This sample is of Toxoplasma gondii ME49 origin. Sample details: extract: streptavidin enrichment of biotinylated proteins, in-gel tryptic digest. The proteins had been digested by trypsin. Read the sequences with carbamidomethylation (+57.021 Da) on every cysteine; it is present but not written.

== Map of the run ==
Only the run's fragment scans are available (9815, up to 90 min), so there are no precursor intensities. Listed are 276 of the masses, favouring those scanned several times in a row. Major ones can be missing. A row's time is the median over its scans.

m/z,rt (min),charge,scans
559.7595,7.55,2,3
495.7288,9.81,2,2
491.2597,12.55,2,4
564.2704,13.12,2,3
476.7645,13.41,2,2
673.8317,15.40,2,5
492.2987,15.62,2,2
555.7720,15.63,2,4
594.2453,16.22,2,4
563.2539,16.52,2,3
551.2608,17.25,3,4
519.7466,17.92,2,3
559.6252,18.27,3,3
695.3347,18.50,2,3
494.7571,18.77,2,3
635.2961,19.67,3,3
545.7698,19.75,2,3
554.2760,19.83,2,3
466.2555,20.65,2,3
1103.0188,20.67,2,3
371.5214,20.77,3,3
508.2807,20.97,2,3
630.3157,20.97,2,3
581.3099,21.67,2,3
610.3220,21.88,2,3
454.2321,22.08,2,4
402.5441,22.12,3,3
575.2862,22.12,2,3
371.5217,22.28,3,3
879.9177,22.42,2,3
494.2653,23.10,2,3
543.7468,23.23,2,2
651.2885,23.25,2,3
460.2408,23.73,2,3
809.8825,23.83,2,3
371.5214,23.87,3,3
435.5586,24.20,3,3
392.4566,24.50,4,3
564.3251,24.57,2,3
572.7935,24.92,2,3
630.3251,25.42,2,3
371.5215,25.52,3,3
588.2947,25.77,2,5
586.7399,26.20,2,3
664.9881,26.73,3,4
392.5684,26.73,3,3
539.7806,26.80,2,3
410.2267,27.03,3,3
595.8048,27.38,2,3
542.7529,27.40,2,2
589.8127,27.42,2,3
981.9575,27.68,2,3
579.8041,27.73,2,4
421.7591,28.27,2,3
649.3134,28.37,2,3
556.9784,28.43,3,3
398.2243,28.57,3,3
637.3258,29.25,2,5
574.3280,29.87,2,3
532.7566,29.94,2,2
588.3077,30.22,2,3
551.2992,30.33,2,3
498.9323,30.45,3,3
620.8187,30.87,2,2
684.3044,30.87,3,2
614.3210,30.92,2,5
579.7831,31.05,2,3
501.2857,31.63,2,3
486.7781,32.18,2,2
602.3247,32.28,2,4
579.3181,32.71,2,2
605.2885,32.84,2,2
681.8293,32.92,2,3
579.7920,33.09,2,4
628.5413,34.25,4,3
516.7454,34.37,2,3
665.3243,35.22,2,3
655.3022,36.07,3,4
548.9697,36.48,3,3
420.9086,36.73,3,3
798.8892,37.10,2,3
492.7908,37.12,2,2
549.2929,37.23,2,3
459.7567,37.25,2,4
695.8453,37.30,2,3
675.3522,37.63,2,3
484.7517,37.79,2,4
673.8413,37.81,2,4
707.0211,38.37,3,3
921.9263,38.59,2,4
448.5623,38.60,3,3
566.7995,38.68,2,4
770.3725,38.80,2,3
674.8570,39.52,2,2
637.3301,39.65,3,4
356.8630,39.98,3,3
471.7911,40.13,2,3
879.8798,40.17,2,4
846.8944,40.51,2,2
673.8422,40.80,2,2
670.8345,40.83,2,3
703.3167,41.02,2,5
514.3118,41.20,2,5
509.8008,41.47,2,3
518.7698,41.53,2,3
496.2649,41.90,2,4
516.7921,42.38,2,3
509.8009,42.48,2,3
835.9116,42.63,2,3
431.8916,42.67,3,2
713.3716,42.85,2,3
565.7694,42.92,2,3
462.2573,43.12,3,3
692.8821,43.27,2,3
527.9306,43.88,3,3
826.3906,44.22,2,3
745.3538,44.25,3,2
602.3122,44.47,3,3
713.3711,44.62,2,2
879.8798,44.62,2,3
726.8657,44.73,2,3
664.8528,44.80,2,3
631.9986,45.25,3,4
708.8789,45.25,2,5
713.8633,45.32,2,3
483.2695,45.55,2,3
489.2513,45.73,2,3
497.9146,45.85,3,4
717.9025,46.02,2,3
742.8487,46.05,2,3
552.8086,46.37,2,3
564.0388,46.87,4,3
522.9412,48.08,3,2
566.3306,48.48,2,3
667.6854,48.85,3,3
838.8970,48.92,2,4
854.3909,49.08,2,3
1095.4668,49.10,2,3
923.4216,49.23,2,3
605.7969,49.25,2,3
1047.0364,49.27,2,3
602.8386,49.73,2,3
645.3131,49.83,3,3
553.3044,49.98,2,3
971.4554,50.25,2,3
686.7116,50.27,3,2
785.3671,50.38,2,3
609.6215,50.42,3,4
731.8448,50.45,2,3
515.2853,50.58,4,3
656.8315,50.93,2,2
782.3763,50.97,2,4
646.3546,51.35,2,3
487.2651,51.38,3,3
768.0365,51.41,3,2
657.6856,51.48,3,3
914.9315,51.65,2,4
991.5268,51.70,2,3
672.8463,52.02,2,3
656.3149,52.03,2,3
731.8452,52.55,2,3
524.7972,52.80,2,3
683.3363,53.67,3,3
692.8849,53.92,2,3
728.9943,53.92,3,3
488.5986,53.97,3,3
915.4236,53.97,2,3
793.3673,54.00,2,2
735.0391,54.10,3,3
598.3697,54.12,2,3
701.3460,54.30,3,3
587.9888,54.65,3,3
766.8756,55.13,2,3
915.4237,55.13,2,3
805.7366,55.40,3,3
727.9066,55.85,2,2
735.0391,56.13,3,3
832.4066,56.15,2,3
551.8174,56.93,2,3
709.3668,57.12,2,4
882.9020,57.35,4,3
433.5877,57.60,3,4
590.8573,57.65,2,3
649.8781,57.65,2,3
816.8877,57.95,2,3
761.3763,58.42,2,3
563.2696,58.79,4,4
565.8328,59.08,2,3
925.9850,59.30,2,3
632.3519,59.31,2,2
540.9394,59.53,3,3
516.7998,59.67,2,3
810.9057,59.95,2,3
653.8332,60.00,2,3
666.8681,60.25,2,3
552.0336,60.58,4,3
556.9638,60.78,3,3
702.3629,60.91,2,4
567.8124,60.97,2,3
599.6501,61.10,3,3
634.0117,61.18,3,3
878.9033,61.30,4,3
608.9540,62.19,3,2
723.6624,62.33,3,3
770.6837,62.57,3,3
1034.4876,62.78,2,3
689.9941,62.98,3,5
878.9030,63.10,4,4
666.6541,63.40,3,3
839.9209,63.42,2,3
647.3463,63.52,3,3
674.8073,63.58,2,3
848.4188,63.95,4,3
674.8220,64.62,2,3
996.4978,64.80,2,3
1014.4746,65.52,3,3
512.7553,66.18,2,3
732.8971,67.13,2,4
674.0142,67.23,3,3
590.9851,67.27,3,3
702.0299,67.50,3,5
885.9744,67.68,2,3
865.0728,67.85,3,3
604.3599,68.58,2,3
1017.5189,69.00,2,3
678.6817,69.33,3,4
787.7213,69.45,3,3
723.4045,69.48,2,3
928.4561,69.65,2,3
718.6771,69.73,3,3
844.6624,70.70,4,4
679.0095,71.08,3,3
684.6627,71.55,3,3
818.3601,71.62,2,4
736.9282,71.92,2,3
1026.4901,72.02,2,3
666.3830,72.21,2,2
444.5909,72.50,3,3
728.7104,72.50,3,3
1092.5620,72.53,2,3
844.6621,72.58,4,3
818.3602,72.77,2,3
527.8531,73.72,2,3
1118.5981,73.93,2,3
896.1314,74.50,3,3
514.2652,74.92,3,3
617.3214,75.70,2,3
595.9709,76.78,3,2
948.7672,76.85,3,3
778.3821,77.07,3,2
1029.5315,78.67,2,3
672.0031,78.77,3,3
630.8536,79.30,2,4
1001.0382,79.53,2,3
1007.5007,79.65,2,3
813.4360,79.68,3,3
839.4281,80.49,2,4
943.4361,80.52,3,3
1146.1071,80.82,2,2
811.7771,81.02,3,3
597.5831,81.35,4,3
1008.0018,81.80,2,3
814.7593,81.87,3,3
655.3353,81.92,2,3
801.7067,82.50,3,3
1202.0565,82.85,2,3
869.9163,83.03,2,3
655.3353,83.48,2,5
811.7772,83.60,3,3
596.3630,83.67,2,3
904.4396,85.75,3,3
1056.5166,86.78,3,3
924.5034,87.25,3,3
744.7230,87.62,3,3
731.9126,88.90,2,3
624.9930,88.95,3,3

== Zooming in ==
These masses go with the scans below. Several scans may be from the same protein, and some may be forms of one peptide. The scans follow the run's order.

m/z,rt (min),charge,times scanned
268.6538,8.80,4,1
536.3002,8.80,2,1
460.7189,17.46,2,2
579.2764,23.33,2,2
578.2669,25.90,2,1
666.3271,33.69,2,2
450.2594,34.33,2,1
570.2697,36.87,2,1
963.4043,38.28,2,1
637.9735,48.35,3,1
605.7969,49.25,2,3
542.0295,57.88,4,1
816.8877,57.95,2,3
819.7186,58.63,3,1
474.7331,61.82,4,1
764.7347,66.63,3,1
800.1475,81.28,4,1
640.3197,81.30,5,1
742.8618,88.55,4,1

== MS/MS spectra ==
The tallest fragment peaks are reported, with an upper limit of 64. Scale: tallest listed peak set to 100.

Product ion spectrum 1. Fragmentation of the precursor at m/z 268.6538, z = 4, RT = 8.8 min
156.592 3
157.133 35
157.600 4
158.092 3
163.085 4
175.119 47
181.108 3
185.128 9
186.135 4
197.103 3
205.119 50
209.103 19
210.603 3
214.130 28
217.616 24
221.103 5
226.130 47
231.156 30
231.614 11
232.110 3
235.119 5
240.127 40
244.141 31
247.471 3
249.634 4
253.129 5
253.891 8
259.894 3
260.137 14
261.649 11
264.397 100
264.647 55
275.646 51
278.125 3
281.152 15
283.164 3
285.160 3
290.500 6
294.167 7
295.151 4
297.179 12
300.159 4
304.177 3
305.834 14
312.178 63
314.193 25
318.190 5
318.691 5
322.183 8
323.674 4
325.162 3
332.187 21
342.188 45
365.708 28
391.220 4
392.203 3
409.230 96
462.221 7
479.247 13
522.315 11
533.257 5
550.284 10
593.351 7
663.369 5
Sequence: RGQHALPHR (0.99)
Ion assignments: 175.119 y1, 312.178 y2, 156.592 y2++, 409.230 y3, 205.119 y3++, 522.315 y4, 593.351 y5, 297.179 y5++, 365.708 y6++, 244.141 y6+++, 305.834 y8+++, 214.130 b2, 342.188 b3, 479.247 b4, 240.127 b4++, 550.284 b5, 275.646 b5++, 663.369 b6, 332.187 b6++, 158.092 y1-NH3, 294.167 y2-H2O, 295.151 y2-NH3, 391.220 y3-H2O, 392.203 y3-NH3, 197.103 b2-NH3, 325.162 b3-NH3, 163.085 b3-NH3++, 462.221 b4-NH3, 231.614 b4-NH3++, 533.257 b5-NH3, 323.674 b6-NH3++, 186.135 a2, 314.193 a3, 264.397 prec-NH3++++, 157.133 AL-CO internal, 181.108 HA-CO internal, 185.128 AL internal, 209.103 HA internal, 235.119 PH internal, 264.647 prec-NH3++++ 13C

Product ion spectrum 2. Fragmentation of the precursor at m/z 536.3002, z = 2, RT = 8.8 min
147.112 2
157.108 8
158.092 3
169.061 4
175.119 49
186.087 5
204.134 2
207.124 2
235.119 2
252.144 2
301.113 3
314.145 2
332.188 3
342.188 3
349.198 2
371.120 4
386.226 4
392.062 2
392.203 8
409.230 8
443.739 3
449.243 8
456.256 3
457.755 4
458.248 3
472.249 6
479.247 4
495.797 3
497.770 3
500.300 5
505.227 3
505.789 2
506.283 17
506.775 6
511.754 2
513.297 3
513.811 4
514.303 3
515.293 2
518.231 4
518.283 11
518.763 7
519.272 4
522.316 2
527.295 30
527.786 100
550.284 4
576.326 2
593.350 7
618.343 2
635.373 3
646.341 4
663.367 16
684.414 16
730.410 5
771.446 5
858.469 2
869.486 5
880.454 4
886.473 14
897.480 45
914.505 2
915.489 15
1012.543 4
The same neutral mass as scan 1, at another charge and at about the same time. Shared peaks include that scan's b4, b5, b6, b6++, y1, y3, y4 and y5.
Sequence: RGQHALPHR (0.99)
Ion assignments: 175.119 y1, 409.230 y3, 522.316 y4, 593.350 y5, 730.410 y6, 858.469 y7, 915.489 y8, 458.248 y8++, 342.188 b3, 479.247 b4, 550.284 b5, 663.367 b6, 332.188 b6++, 897.480 b8, 449.243 b8++, 157.108 y1-H2O, 158.092 y1-NH3, 392.203 y3-NH3, 576.326 y5-NH3, 646.341 b6-NH3, 880.454 b8-NH3, 635.373 a6, 869.486 a8, 527.295 prec-H2O++, 527.786 prec-NH3++, 186.087 GQ internal, 207.124 PH-CO internal, 235.119 PH internal

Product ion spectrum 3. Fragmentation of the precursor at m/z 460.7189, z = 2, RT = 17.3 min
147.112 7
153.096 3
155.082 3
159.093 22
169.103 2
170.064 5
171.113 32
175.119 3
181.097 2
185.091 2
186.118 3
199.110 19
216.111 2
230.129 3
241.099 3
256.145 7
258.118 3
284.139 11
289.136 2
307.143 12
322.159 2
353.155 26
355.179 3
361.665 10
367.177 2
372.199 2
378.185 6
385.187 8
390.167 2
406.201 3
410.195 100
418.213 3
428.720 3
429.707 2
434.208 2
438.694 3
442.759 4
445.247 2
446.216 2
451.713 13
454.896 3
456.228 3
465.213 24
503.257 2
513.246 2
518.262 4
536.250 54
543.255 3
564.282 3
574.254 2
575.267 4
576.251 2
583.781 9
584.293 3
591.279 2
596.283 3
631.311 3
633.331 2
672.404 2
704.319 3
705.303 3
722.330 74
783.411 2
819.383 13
Sequence: TPWASACK (0.99)
Ion assignments: 147.112 y1, 307.143 y2, 378.185 y3, 465.213 y4, 536.250 y5, 722.330 y6, 361.665 y6++, 819.383 y7, 410.195 y7++, 199.110 b2, 385.187 b3, 456.228 b4, 543.255 b5, 704.319 y6-H2O, 705.303 y6-NH3, 353.155 y6-NH3++, 181.097 b2-H2O, 367.177 b3-H2O, 596.283 b6-H2O, 171.113 a2, 451.713 prec-H2O++, 256.145 PW-CO internal, 284.139 PW internal, 355.179 PWA internal, 513.246 PWASA internal, 159.093 Imm-W

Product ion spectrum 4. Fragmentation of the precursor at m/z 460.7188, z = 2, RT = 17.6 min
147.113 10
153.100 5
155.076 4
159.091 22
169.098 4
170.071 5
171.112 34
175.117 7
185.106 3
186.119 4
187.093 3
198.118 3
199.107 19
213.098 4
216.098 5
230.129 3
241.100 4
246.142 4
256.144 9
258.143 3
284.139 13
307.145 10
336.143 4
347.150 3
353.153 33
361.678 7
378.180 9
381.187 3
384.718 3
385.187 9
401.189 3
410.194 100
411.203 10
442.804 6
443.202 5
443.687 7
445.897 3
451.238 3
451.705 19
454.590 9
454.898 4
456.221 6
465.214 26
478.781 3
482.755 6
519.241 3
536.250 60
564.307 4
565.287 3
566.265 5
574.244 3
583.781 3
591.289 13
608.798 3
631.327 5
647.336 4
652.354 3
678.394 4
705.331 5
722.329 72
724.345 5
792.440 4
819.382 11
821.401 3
Same precursor as scan 3 and at about the same time. The peaks in common include scan 3's y1, y2, y3, y4, y5, y6, y7 and y7++.
Sequence: TPWASACK (0.99)
Ion assignments: 147.113 y1, 307.145 y2, 378.180 y3, 465.214 y4, 536.250 y5, 722.329 y6, 819.382 y7, 410.194 y7++, 199.107 b2, 385.187 b3, 456.221 b4, 353.153 y6-NH3++, 401.189 y7-H2O++, 171.112 a2, 256.144 PW-CO internal, 284.139 PW internal, 159.091 Imm-W

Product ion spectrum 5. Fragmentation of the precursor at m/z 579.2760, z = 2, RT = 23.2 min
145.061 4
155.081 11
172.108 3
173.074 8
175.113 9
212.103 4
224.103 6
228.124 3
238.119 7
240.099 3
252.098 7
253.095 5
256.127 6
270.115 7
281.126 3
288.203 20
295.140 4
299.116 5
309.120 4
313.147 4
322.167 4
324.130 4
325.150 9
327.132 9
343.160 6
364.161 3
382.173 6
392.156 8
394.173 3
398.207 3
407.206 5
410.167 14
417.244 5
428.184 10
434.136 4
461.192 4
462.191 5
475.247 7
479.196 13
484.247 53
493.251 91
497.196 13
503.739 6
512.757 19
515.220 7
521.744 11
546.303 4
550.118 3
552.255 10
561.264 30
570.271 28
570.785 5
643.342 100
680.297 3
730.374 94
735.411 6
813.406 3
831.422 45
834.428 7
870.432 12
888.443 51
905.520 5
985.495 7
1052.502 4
Sequence: DGPGTSPEELR (0.99)
Ion assignments: 288.203 y2, 417.244 y3, 643.342 y5, 730.374 y6, 831.422 y7, 888.443 y8, 985.495 y9, 493.251 y9++, 327.132 b4, 428.184 b5, 813.406 y7-H2O, 407.206 y7-H2O++, 870.432 y8-H2O, 484.247 y9-H2O++, 512.757 y10-H2O++, 252.098 b3-H2O, 309.120 b4-H2O, 410.167 b5-H2O, 497.196 b6-H2O, 145.061 a2, 570.271 prec-H2O++, 155.081 GP internal, 212.103 GPG internal, 343.160 PGTS internal

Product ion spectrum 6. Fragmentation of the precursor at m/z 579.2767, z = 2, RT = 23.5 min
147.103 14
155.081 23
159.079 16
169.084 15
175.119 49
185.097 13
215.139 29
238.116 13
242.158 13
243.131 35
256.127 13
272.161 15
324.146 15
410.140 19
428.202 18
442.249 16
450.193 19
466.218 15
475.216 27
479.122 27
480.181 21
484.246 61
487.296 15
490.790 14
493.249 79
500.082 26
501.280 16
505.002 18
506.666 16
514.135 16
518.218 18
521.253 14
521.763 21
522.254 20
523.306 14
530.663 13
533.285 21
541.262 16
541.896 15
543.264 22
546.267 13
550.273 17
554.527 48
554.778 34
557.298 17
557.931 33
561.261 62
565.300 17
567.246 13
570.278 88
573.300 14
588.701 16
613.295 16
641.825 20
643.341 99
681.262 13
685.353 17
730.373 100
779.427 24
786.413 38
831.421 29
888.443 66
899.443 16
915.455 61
The same precursor as scan 5 and at about the same time. Recurring here: scan 5's y5, y6, y7, y8 and y9++.
Sequence: DGPGTSPEELR (0.99)
Ion assignments: 175.119 y1, 643.341 y5, 730.373 y6, 831.421 y7, 888.443 y8, 493.249 y9++, 521.763 y10++, 484.246 y9-H2O++, 238.116 PGT-H2O internal, 256.127 PGT internal

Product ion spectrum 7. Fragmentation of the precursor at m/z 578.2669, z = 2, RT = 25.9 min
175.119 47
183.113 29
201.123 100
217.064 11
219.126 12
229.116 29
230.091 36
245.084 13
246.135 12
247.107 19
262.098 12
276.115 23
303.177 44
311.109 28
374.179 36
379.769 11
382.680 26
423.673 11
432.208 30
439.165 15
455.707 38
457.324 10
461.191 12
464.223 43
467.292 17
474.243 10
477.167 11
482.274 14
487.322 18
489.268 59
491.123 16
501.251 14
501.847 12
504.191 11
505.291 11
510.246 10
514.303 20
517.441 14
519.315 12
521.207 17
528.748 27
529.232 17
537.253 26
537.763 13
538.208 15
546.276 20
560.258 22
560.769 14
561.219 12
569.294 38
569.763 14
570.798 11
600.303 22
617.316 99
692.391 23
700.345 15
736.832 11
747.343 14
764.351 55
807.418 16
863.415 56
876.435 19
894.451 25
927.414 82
Sequence: EVYM[Oxidation]QWQR (0.99)
Ion assignments: 175.119 y1, 303.177 y2, 617.316 y4, 764.351 y5, 382.680 y5++, 927.414 y6, 229.116 b2, 863.415 y6-CH4SO, 521.207 b4-H2O, 201.123 a2, 439.165 YM[Oxidation]Q internal

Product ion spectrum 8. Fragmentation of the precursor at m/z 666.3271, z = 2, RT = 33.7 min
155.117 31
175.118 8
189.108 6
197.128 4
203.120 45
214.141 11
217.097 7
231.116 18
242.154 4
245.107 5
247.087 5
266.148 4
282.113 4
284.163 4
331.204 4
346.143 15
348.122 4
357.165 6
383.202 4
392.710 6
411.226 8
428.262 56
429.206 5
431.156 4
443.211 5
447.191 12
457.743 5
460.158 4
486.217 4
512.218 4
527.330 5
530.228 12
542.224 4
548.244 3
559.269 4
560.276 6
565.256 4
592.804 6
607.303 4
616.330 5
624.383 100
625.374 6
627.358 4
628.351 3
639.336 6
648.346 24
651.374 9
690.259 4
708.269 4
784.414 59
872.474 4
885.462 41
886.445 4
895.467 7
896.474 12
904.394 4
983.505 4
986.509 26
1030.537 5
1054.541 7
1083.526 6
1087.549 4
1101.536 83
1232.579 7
Sequence: VMDTTCPVPGVR (0.99)
Ion assignments: 175.118 y1, 428.262 y4, 527.330 y5, 624.383 y6, 784.414 y7, 392.710 y7++, 885.462 y8, 986.509 y9, 1101.536 y10, 1232.579 y11, 231.116 b2, 346.143 b3, 447.191 b4, 548.244 b5, 708.269 b6, 904.394 b8, 1083.526 y10-H2O, 530.228 b5-H2O, 690.259 b6-H2O, 203.120 a2, 197.128 PV internal, 348.122 MDT internal

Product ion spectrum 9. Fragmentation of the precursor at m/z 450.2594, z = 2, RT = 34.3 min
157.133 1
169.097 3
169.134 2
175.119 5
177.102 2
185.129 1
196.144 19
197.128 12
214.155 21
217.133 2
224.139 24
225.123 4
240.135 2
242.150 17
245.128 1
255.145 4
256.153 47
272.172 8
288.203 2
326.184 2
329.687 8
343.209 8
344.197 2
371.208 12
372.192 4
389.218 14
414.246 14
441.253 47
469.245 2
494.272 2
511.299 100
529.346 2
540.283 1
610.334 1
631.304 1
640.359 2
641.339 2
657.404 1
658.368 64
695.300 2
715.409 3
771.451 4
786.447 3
Sequence: QLFPAAPR (0.99)
Ion assignments: 175.119 y1, 272.172 y2, 343.209 y3, 414.246 y4, 511.299 y5, 256.153 y5++, 658.368 y6, 329.687 y6++, 771.451 y7, 242.150 b2, 389.218 b3, 255.145 y2-NH3, 326.184 y3-NH3, 494.272 y5-NH3, 641.339 y6-NH3, 224.139 b2-H2O, 225.123 b2-NH3, 371.208 b3-H2O, 372.192 b3-NH3, 469.245 b4-NH3, 540.283 b5-NH3, 610.334 b6-H2O, 214.155 a2, 441.253 prec-H2O++, 169.097 PA internal, 217.133 FP-CO internal, 240.135 PAA internal, 245.128 FP internal

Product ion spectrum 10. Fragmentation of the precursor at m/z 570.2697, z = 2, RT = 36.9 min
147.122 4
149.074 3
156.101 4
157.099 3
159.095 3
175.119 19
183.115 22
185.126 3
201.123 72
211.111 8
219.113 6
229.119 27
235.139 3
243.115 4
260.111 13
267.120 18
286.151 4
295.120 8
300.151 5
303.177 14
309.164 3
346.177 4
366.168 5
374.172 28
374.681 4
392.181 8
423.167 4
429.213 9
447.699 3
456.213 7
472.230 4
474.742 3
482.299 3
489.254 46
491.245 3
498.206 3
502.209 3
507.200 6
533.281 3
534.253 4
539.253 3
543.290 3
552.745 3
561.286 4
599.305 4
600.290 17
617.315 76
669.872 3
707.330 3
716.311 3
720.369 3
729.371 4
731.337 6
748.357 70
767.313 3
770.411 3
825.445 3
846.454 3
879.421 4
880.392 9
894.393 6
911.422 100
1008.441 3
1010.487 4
Relative to scan 7, this peptide measures about 15.99 Da lighter. The peaks in common include that scan's b2, y1, y2 and y4. Moved by the same mass, divided by the ion's charge: that scan's y5 to 748.357, y5++ to 374.681, y6 to 911.422.
Sequence: EVYMQWQR (0.99)
Ion assignments: 175.119 y1, 303.177 y2, 489.254 y3, 617.315 y4, 309.164 y4++, 748.357 y5, 374.681 y5++, 911.422 y6, 456.213 y6++, 1010.487 y7, 229.119 b2, 392.181 b3, 286.151 y2-NH3, 472.230 y3-NH3, 599.305 y4-H2O, 600.290 y4-NH3, 366.168 y5-NH3++, 894.393 y6-NH3, 447.699 y6-NH3++, 374.172 b3-H2O, 201.123 a2, 423.167 YMQ internal

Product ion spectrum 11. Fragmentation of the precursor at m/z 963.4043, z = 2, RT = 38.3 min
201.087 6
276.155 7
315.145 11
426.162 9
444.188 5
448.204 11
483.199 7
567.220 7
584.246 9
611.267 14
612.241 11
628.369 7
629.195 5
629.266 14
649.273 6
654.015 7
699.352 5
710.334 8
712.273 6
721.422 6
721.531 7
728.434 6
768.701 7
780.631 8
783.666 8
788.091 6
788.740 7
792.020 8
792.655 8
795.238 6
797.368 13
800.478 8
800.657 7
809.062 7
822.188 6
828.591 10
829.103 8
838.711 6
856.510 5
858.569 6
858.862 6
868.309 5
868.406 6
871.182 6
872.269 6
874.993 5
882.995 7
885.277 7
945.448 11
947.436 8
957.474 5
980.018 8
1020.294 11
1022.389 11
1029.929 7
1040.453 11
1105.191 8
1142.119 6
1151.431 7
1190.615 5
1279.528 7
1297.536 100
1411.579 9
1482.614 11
Sequence: WGAEANPCGDASVYGDEK (0.99)
Ion assignments: 276.155 y2, 448.204 y4, 611.267 y5, 710.334 y6, 797.368 y7, 868.406 y8, 1040.453 y10, 1297.536 y12, 649.273 y12++, 1411.579 y13, 1482.614 y14, 315.145 b3, 444.188 b4, 629.266 b6, 1279.528 y12-H2O, 612.241 b6-NH3, 201.087 AE internal

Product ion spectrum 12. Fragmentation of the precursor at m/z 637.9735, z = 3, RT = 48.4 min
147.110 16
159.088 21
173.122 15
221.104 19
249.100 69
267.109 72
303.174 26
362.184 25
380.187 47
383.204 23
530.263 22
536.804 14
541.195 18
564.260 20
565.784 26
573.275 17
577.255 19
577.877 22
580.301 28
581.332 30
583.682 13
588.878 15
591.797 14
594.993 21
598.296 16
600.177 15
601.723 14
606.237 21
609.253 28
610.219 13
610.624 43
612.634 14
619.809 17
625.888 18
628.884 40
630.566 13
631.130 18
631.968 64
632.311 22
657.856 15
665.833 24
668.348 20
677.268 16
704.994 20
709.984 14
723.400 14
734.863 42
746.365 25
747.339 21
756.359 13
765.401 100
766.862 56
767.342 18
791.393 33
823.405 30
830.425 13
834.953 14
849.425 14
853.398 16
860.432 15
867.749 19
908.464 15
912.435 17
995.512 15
Sequence: EHLSDLSAFM[Oxidation]PHLDAGR (0.99)
Ion assignments: 303.174 y3, 668.348 y6, 765.401 y7, 383.204 y7++, 912.435 y8, 665.833 y12++, 766.862 y14++, 823.405 y15++, 267.109 b2, 853.398 b8, 995.512 y9-CH4SO, 734.863 y14-CH4SO++, 249.100 b2-H2O, 362.184 b3-H2O, 631.968 prec-H2O+++

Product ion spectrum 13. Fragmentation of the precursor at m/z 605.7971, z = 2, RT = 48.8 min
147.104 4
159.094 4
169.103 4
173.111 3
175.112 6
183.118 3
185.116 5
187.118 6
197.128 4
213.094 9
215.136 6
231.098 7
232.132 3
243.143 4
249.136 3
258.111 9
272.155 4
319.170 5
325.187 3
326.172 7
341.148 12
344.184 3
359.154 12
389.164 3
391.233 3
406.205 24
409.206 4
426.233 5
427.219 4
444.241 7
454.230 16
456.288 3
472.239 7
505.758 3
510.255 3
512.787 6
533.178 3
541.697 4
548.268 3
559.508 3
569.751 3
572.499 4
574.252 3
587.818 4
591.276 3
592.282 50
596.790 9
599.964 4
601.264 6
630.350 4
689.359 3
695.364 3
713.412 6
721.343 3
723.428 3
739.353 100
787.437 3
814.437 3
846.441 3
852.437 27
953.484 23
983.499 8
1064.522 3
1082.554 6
Sequence: GAETLFWSSGR (0.99)
Ion assignments: 319.170 y3, 406.205 y4, 592.282 y5, 739.353 y6, 852.437 y7, 953.484 y8, 258.111 b3, 359.154 b4, 472.239 b5, 721.343 y6-H2O, 1064.522 y9-H2O, 341.148 b4-H2O, 454.230 b5-H2O, 596.790 prec-H2O++, 231.098 ET internal, 326.172 ETL-H2O internal, 344.184 ETL internal, 159.094 Imm-W

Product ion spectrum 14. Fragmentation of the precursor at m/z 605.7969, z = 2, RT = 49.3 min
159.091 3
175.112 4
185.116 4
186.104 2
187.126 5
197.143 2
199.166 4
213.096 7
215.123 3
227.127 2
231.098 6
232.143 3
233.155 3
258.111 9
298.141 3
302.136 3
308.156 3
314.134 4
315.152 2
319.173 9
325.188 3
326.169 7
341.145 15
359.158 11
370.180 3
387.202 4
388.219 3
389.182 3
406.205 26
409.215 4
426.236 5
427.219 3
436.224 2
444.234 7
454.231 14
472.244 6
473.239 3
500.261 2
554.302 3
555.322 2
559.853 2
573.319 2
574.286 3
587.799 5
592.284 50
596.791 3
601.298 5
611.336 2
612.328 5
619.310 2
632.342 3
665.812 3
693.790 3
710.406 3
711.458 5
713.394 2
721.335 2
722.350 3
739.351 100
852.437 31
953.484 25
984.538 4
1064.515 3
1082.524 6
Same precursor as scan 13. Shared peaks include scan 13's b4, b5, y3, y4, y5, y6, y7 and y8.
Sequence: GAETLFWSSGR (0.99)
Ion assignments: 232.143 y2, 319.173 y3, 406.205 y4, 592.284 y5, 739.351 y6, 370.180 y6++, 852.437 y7, 953.484 y8, 1082.524 y9, 258.111 b3, 359.158 b4, 472.244 b5, 619.310 b6, 389.182 y4-NH3, 1064.515 y9-H2O, 341.145 b4-H2O, 454.231 b5-H2O, 601.298 b6-H2O, 596.791 prec-H2O++, 231.098 ET internal, 302.136 AET internal, 159.091 Imm-W

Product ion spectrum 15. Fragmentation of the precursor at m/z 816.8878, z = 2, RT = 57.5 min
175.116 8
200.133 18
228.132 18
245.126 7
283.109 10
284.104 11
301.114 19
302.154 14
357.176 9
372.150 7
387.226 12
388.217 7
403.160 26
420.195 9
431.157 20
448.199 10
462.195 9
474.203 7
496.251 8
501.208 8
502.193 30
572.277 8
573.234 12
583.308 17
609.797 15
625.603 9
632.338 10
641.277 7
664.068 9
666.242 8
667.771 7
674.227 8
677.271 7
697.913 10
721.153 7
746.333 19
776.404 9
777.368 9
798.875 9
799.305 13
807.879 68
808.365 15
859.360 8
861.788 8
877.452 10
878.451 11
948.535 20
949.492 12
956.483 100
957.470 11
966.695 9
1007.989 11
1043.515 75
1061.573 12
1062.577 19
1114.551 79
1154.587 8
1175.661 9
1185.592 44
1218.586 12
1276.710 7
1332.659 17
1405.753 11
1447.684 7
Sequence: QGDFAASPLYSFSSR (0.99)
Ion assignments: 175.116 y1, 496.251 y4, 956.483 y8, 1043.515 y9, 1114.551 y10, 1185.592 y11, 1332.659 y12, 1447.684 y13, 301.114 b3, 245.126 y2-NH3, 431.157 b4-NH3, 501.208 b5-H2O, 502.193 b5-NH3, 573.234 b6-NH3, 807.879 prec-H2O++, 808.365 prec-NH3++
Further peaks fit a co-eluting peptide: NLETLLATHSLYTR (2+), giving 228.132 b2, 357.176 b3, 776.404 y6, 877.452 y7, 1061.573 y9

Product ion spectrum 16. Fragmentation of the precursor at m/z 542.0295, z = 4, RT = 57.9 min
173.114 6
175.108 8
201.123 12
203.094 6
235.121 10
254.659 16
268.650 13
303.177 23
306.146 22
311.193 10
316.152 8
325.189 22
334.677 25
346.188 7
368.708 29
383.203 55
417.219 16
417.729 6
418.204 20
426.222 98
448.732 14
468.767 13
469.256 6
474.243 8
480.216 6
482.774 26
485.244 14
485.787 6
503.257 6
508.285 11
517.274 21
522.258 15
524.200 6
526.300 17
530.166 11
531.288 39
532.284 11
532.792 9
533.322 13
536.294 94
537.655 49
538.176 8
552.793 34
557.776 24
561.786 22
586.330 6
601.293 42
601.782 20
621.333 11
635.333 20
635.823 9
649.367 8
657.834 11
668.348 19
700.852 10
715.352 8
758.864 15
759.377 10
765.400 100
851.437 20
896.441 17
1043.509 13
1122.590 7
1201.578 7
Against scan 12, this peptide measures about 253.19 Da heavier. The peaks in common include scan 12's y3, y6, y7 and y7++.
Sequence: LREHLSDLSAFMPHLDAGR (0.99)
Ion assignments: 303.177 y3, 418.204 y4, 531.288 y5, 668.348 y6, 334.677 y6++, 765.400 y7, 383.203 y7++, 896.441 y8, 1043.509 y9, 522.258 y9++, 557.776 y10++, 1201.578 y11, 601.293 y11++, 657.834 y12++, 715.352 y13++, 758.864 y14++, 536.294 b4, 268.650 b4++, 325.189 b5++, 368.708 b6++, 851.437 b7, 426.222 b7++, 1122.590 b10, 635.333 b11++, 700.852 b12++, 417.219 b7-H2O++, 517.274 b9-H2O++, 552.793 b10-H2O++, 201.123 LS internal, 235.121 PH internal, 306.146 SAF internal, 316.152 LSD internal

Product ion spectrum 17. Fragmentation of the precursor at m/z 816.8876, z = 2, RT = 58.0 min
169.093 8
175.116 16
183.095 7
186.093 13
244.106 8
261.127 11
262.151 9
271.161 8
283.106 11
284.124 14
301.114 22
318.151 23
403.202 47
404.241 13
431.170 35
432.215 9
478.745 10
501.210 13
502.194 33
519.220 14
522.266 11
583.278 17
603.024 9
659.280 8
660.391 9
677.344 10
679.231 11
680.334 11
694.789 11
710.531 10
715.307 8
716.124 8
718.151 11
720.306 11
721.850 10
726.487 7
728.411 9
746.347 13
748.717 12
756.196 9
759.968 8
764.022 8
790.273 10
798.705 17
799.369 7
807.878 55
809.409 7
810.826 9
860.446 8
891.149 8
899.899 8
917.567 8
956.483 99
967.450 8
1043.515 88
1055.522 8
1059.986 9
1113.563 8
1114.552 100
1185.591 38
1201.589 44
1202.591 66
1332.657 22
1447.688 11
The same precursor as scan 15. Recurring here: scan 15's b3, y1, y8, y9, y10, y11, y12 and y13.
Sequence: QGDFAASPLYSFSSR (0.99)
Ion assignments: 175.116 y1, 262.151 y2, 583.278 y5, 746.347 y6, 956.483 y8, 478.745 y8++, 1043.515 y9, 522.266 y9++, 1114.552 y10, 1185.591 y11, 1332.657 y12, 1447.688 y13, 301.114 b3, 519.220 b5, 283.106 b3-H2O, 501.210 b5-H2O, 502.194 b5-NH3, 659.280 b7-H2O, 807.878 prec-H2O++

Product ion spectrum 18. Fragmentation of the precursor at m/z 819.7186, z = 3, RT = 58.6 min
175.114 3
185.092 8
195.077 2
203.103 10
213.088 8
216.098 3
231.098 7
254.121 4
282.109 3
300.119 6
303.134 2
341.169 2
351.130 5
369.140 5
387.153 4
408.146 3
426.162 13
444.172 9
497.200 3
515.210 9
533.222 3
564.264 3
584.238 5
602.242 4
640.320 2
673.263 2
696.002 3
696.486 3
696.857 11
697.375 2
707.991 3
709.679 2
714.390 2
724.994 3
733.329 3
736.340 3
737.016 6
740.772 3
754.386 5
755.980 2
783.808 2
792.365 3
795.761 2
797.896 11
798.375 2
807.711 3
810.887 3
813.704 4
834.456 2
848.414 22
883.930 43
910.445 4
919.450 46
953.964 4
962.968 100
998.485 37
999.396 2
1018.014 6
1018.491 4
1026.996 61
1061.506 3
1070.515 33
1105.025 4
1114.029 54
Sequence: ETSSGASAATSDLSREDVEELFR (0.99)
Ion assignments: 640.320 y10++, 696.857 y11++, 797.896 y13++, 848.414 y14++, 883.930 y15++, 919.450 y16++, 962.968 y17++, 998.485 y18++, 1026.996 y19++, 1070.515 y20++, 1114.029 y21++, 231.098 b2, 533.222 b6, 1018.491 y8-H2O, 910.445 y16-H2O++, 953.964 y17-H2O++, 1061.506 y20-H2O++, 1105.025 y21-H2O++, 213.088 b2-H2O, 300.119 b3-H2O, 387.153 b4-H2O, 444.172 b5-H2O, 515.210 b6-H2O, 602.242 b7-H2O, 203.103 a2, 216.098 SGA internal

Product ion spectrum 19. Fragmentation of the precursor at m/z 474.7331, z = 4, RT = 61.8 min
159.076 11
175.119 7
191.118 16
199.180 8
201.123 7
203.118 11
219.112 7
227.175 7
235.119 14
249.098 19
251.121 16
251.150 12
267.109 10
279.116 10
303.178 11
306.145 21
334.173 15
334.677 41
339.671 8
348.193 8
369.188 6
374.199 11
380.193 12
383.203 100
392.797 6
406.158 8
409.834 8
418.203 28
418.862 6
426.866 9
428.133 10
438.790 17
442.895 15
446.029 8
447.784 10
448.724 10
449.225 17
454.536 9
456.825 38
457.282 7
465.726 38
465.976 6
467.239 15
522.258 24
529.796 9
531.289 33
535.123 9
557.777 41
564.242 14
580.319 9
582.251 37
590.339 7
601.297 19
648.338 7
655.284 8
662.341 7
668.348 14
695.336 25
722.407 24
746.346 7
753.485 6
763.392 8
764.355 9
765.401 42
Relative to scan 12, this peptide measures about 16.00 Da lighter. The peaks in common include scan 12's b2, y3, y6, y7 and y7++.
Sequence: EHLSDLSAFMPHLDAGR (0.99)
Ion assignments: 175.119 y1, 303.178 y3, 418.203 y4, 531.289 y5, 668.348 y6, 334.677 y6++, 765.401 y7, 383.203 y7++, 448.724 y8++, 522.258 y9++, 557.777 y10++, 601.297 y11++, 267.109 b2, 380.193 b3, 582.251 b5, 695.336 b6, 374.199 y7-H2O++, 249.098 b2-H2O, 564.242 b5-H2O, 764.355 b7-H2O, 159.076 SA internal, 191.118 AF-CO internal, 201.123 LS internal, 219.112 AF internal, 235.119 PH internal, 251.121 FM-CO internal, 251.150 HL internal, 279.116 FM internal, 306.145 SAF internal

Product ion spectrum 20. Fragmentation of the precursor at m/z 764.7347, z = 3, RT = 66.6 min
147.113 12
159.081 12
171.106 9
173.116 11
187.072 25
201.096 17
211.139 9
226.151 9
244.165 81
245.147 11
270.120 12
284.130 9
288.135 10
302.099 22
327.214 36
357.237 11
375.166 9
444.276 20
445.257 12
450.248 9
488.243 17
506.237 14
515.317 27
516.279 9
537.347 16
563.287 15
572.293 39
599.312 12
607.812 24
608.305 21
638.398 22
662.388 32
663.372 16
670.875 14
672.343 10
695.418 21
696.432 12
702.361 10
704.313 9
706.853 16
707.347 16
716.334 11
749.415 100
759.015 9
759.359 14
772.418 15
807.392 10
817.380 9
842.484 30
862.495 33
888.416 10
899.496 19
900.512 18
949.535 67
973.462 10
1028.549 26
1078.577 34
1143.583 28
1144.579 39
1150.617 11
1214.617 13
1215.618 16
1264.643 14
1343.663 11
Sequence: VARPLTGFGEDAESLSFASLPK (0.99)
Ion assignments: 147.113 y1, 244.165 y2, 444.276 y4, 515.317 y5, 662.388 y6, 749.415 y7, 862.495 y8, 949.535 y9, 1078.577 y10, 1264.643 y12, 327.214 b3, 537.347 b5, 638.398 b6, 695.418 b7, 842.484 b8, 899.496 b9, 1028.549 b10, 1143.583 b11, 572.293 b11++, 1214.617 b12, 607.812 b12++, 1343.663 b13, 672.343 b13++, 563.287 b11-H2O++, 706.853 b14-H2O++, 807.392 b16-NH3++, 187.072 GE internal, 302.099 GED internal, 516.279 PLTGF internal, 1215.618 b12 13C

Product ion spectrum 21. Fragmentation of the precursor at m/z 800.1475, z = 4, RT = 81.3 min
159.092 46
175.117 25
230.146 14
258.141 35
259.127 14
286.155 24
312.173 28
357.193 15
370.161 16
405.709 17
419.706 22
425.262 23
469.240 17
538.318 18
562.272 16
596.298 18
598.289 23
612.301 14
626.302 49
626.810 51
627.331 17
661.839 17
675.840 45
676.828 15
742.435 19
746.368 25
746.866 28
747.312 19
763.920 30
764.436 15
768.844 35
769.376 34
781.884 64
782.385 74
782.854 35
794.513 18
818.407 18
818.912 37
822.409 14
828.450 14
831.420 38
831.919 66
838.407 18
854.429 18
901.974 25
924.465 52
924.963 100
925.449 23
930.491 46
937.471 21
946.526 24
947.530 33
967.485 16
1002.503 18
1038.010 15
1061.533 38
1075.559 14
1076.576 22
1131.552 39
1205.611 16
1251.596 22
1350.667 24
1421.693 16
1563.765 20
Sequence: TKAGEHDVVGEAGVWVAASEEEFGGFIIHR (0.99)
Ion assignments: 175.117 y1, 312.173 y2, 425.262 y3, 742.435 y6, 946.526 y8, 1075.559 y9, 746.368 y13++, 781.884 y14++, 831.420 y15++, 924.465 y16++, 1002.503 y18++, 1038.010 y19++, 230.146 b2, 838.407 b8, 419.706 b8++, 937.471 b9, 469.240 b9++, 562.272 b11++, 1251.596 b13, 626.302 b13++, 1350.667 b14, 675.840 b14++, 818.407 b16++, 822.409 y15-H2O++, 357.193 WVA internal, 159.092 Imm-W, 746.866 y13++ 13C, 782.385 y14++ 13C, 831.919 y15++ 13C, 924.963 y16++ 13C

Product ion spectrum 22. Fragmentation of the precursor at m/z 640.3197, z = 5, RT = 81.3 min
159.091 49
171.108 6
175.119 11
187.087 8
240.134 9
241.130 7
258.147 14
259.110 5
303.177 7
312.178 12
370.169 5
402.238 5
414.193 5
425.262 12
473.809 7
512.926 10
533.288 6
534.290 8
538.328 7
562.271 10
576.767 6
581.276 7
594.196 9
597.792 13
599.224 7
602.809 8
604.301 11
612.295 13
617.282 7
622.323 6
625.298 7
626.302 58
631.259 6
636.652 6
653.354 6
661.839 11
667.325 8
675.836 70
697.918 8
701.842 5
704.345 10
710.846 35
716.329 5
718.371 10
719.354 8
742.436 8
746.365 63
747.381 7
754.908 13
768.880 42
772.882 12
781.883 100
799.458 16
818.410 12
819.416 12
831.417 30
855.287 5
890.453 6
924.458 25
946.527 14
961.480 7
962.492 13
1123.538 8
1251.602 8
The same neutral mass as scan 21, in a different charge state and at about the same time. Recurring here: scan 21's y2, y3, y6, y8, y13++, y14++, y15++ and y16++.
Sequence: TKAGEHDVVGEAGVWVAASEEEFGGFIIHR (0.99)
Ion assignments: 175.119 y1, 312.178 y2, 425.262 y3, 742.436 y6, 799.458 y7, 946.527 y8, 602.809 y10++, 667.325 y11++, 710.846 y12++, 746.365 y13++, 781.883 y14++, 831.417 y15++, 924.458 y16++, 370.169 b7++, 1123.538 b11, 562.271 b11++, 597.792 b12++, 1251.602 b13, 626.302 b13++, 675.836 b14++, 768.880 b15++, 818.410 b16++, 701.842 y12-H2O++, 772.882 y14-H2O++, 159.091 Imm-W
Further peaks fit a co-eluting peptide: ASVLSSLGAAVAATNAMVQR (3+), giving 258.147 b3, 303.177 y2, 533.288 y4, 718.371 y6, 819.416 y7, 890.453 y8

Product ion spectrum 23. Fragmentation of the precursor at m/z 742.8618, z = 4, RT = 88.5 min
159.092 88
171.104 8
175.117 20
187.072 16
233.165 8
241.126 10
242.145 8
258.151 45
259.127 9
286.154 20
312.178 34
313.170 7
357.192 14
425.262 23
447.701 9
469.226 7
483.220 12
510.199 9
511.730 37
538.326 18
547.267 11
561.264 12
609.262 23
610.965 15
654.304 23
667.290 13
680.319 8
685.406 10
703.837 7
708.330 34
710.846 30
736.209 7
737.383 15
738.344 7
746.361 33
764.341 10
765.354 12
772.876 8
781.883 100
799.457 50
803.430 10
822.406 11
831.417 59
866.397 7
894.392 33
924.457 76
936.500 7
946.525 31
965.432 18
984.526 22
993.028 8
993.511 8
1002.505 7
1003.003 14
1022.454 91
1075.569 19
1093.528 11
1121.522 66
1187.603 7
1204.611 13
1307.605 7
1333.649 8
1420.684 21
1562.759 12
Against scan 21, the neutral mass is about 229.14 Da lighter. The peaks in common include that scan's y3, y8, y9, y13++, y14++, y15++, y16++ and y18++. Moved by the same mass, divided by the ion's charge: scan 21's b8 to 609.262 (b6 here), b9 to 708.330 (b7 here), b11++ to 447.701 (b9++ here), b13 to 1022.454 (b11 here), b13++ to 511.730 (b11++ here).
Sequence: AGEHDVVGEAGVWVAASEEEFGGFIIHR (0.99)
Ion assignments: 175.117 y1, 312.178 y2, 425.262 y3, 799.457 y7, 946.525 y8, 1075.569 y9, 1204.611 y10, 1333.649 y11, 1420.684 y12, 710.846 y12++, 746.361 y13++, 1562.759 y14, 781.883 y14++, 831.417 y15++, 924.457 y16++, 1002.505 y18++, 510.199 b5, 609.262 b6, 708.330 b7, 765.354 b8, 894.392 b9, 447.701 b9++, 965.432 b10, 483.220 b10++, 1022.454 b11, 511.730 b11++, 1121.522 b12, 561.264 b12++, 1307.605 b13, 654.304 b13++, 703.837 b14++, 772.876 y14-H2O++, 822.406 y15-H2O++, 1093.528 y20-H2O++, 866.397 a9, 187.072 GE internal, 286.154 VW internal, 357.192 WVA internal, 159.092 Imm-W, 1003.003 y18++ 13C

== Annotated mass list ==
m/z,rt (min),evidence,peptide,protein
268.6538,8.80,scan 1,RGQHALPHR,AP2XII1
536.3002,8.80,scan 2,RGQHALPHR,AP2XII1
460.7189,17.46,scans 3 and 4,TPWASACK,AP2XII1
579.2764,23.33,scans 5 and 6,DGPGTSPEELR,AP2XII1
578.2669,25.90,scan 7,EVYM[Oxidation]QWQR,AP2XII1
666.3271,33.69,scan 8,VMDTTCPVPGVR,AP2XII1
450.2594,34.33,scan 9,QLFPAAPR,AP2XII1
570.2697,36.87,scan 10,EVYMQWQR,AP2XII1
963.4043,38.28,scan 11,WGAEANPCGDASVYGDEK,AP2XII1
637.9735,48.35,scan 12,EHLSDLSAFM[Oxidation]PHLDAGR,AP2XII1
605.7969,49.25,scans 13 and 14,GAETLFWSSGR,AP2XII1
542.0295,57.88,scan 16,LREHLSDLSAFMPHLDAGR,AP2XII1
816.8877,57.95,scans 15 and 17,QGDFAASPLYSFSSR,AP2XII1
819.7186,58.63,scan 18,ETSSGASAATSDLSREDVEELFR,AP2XII1
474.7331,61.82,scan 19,EHLSDLSAFMPHLDAGR,AP2XII1
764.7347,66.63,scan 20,VARPLTGFGEDAESLSFASLPK,AP2XII1
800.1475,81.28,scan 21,TKAGEHDVVGEAGVWVAASEEEFGGFIIHR,AP2XII1
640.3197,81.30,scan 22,TKAGEHDVVGEAGVWVAASEEEFGGFIIHR,AP2XII1
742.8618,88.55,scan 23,AGEHDVVGEAGVWVAASEEEFGGFIIHR,AP2XII1

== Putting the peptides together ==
- Scans 1, 2, 3, 4, 5, 6, 7, 8, 9, 10, 11, 12, 13, 14, 15, 16, 17, 18, 19, 20, 21, 22 and 23: 15 peptides of AP2 domain transcription factor AP2XII-1 (AP2XII1, S8EQW3). These scans cover residues 274-296, 314-324, 332-339, 363-407, 433-455, 500-532, 543-572, 600-608 and 667-678 of its 2282 residues.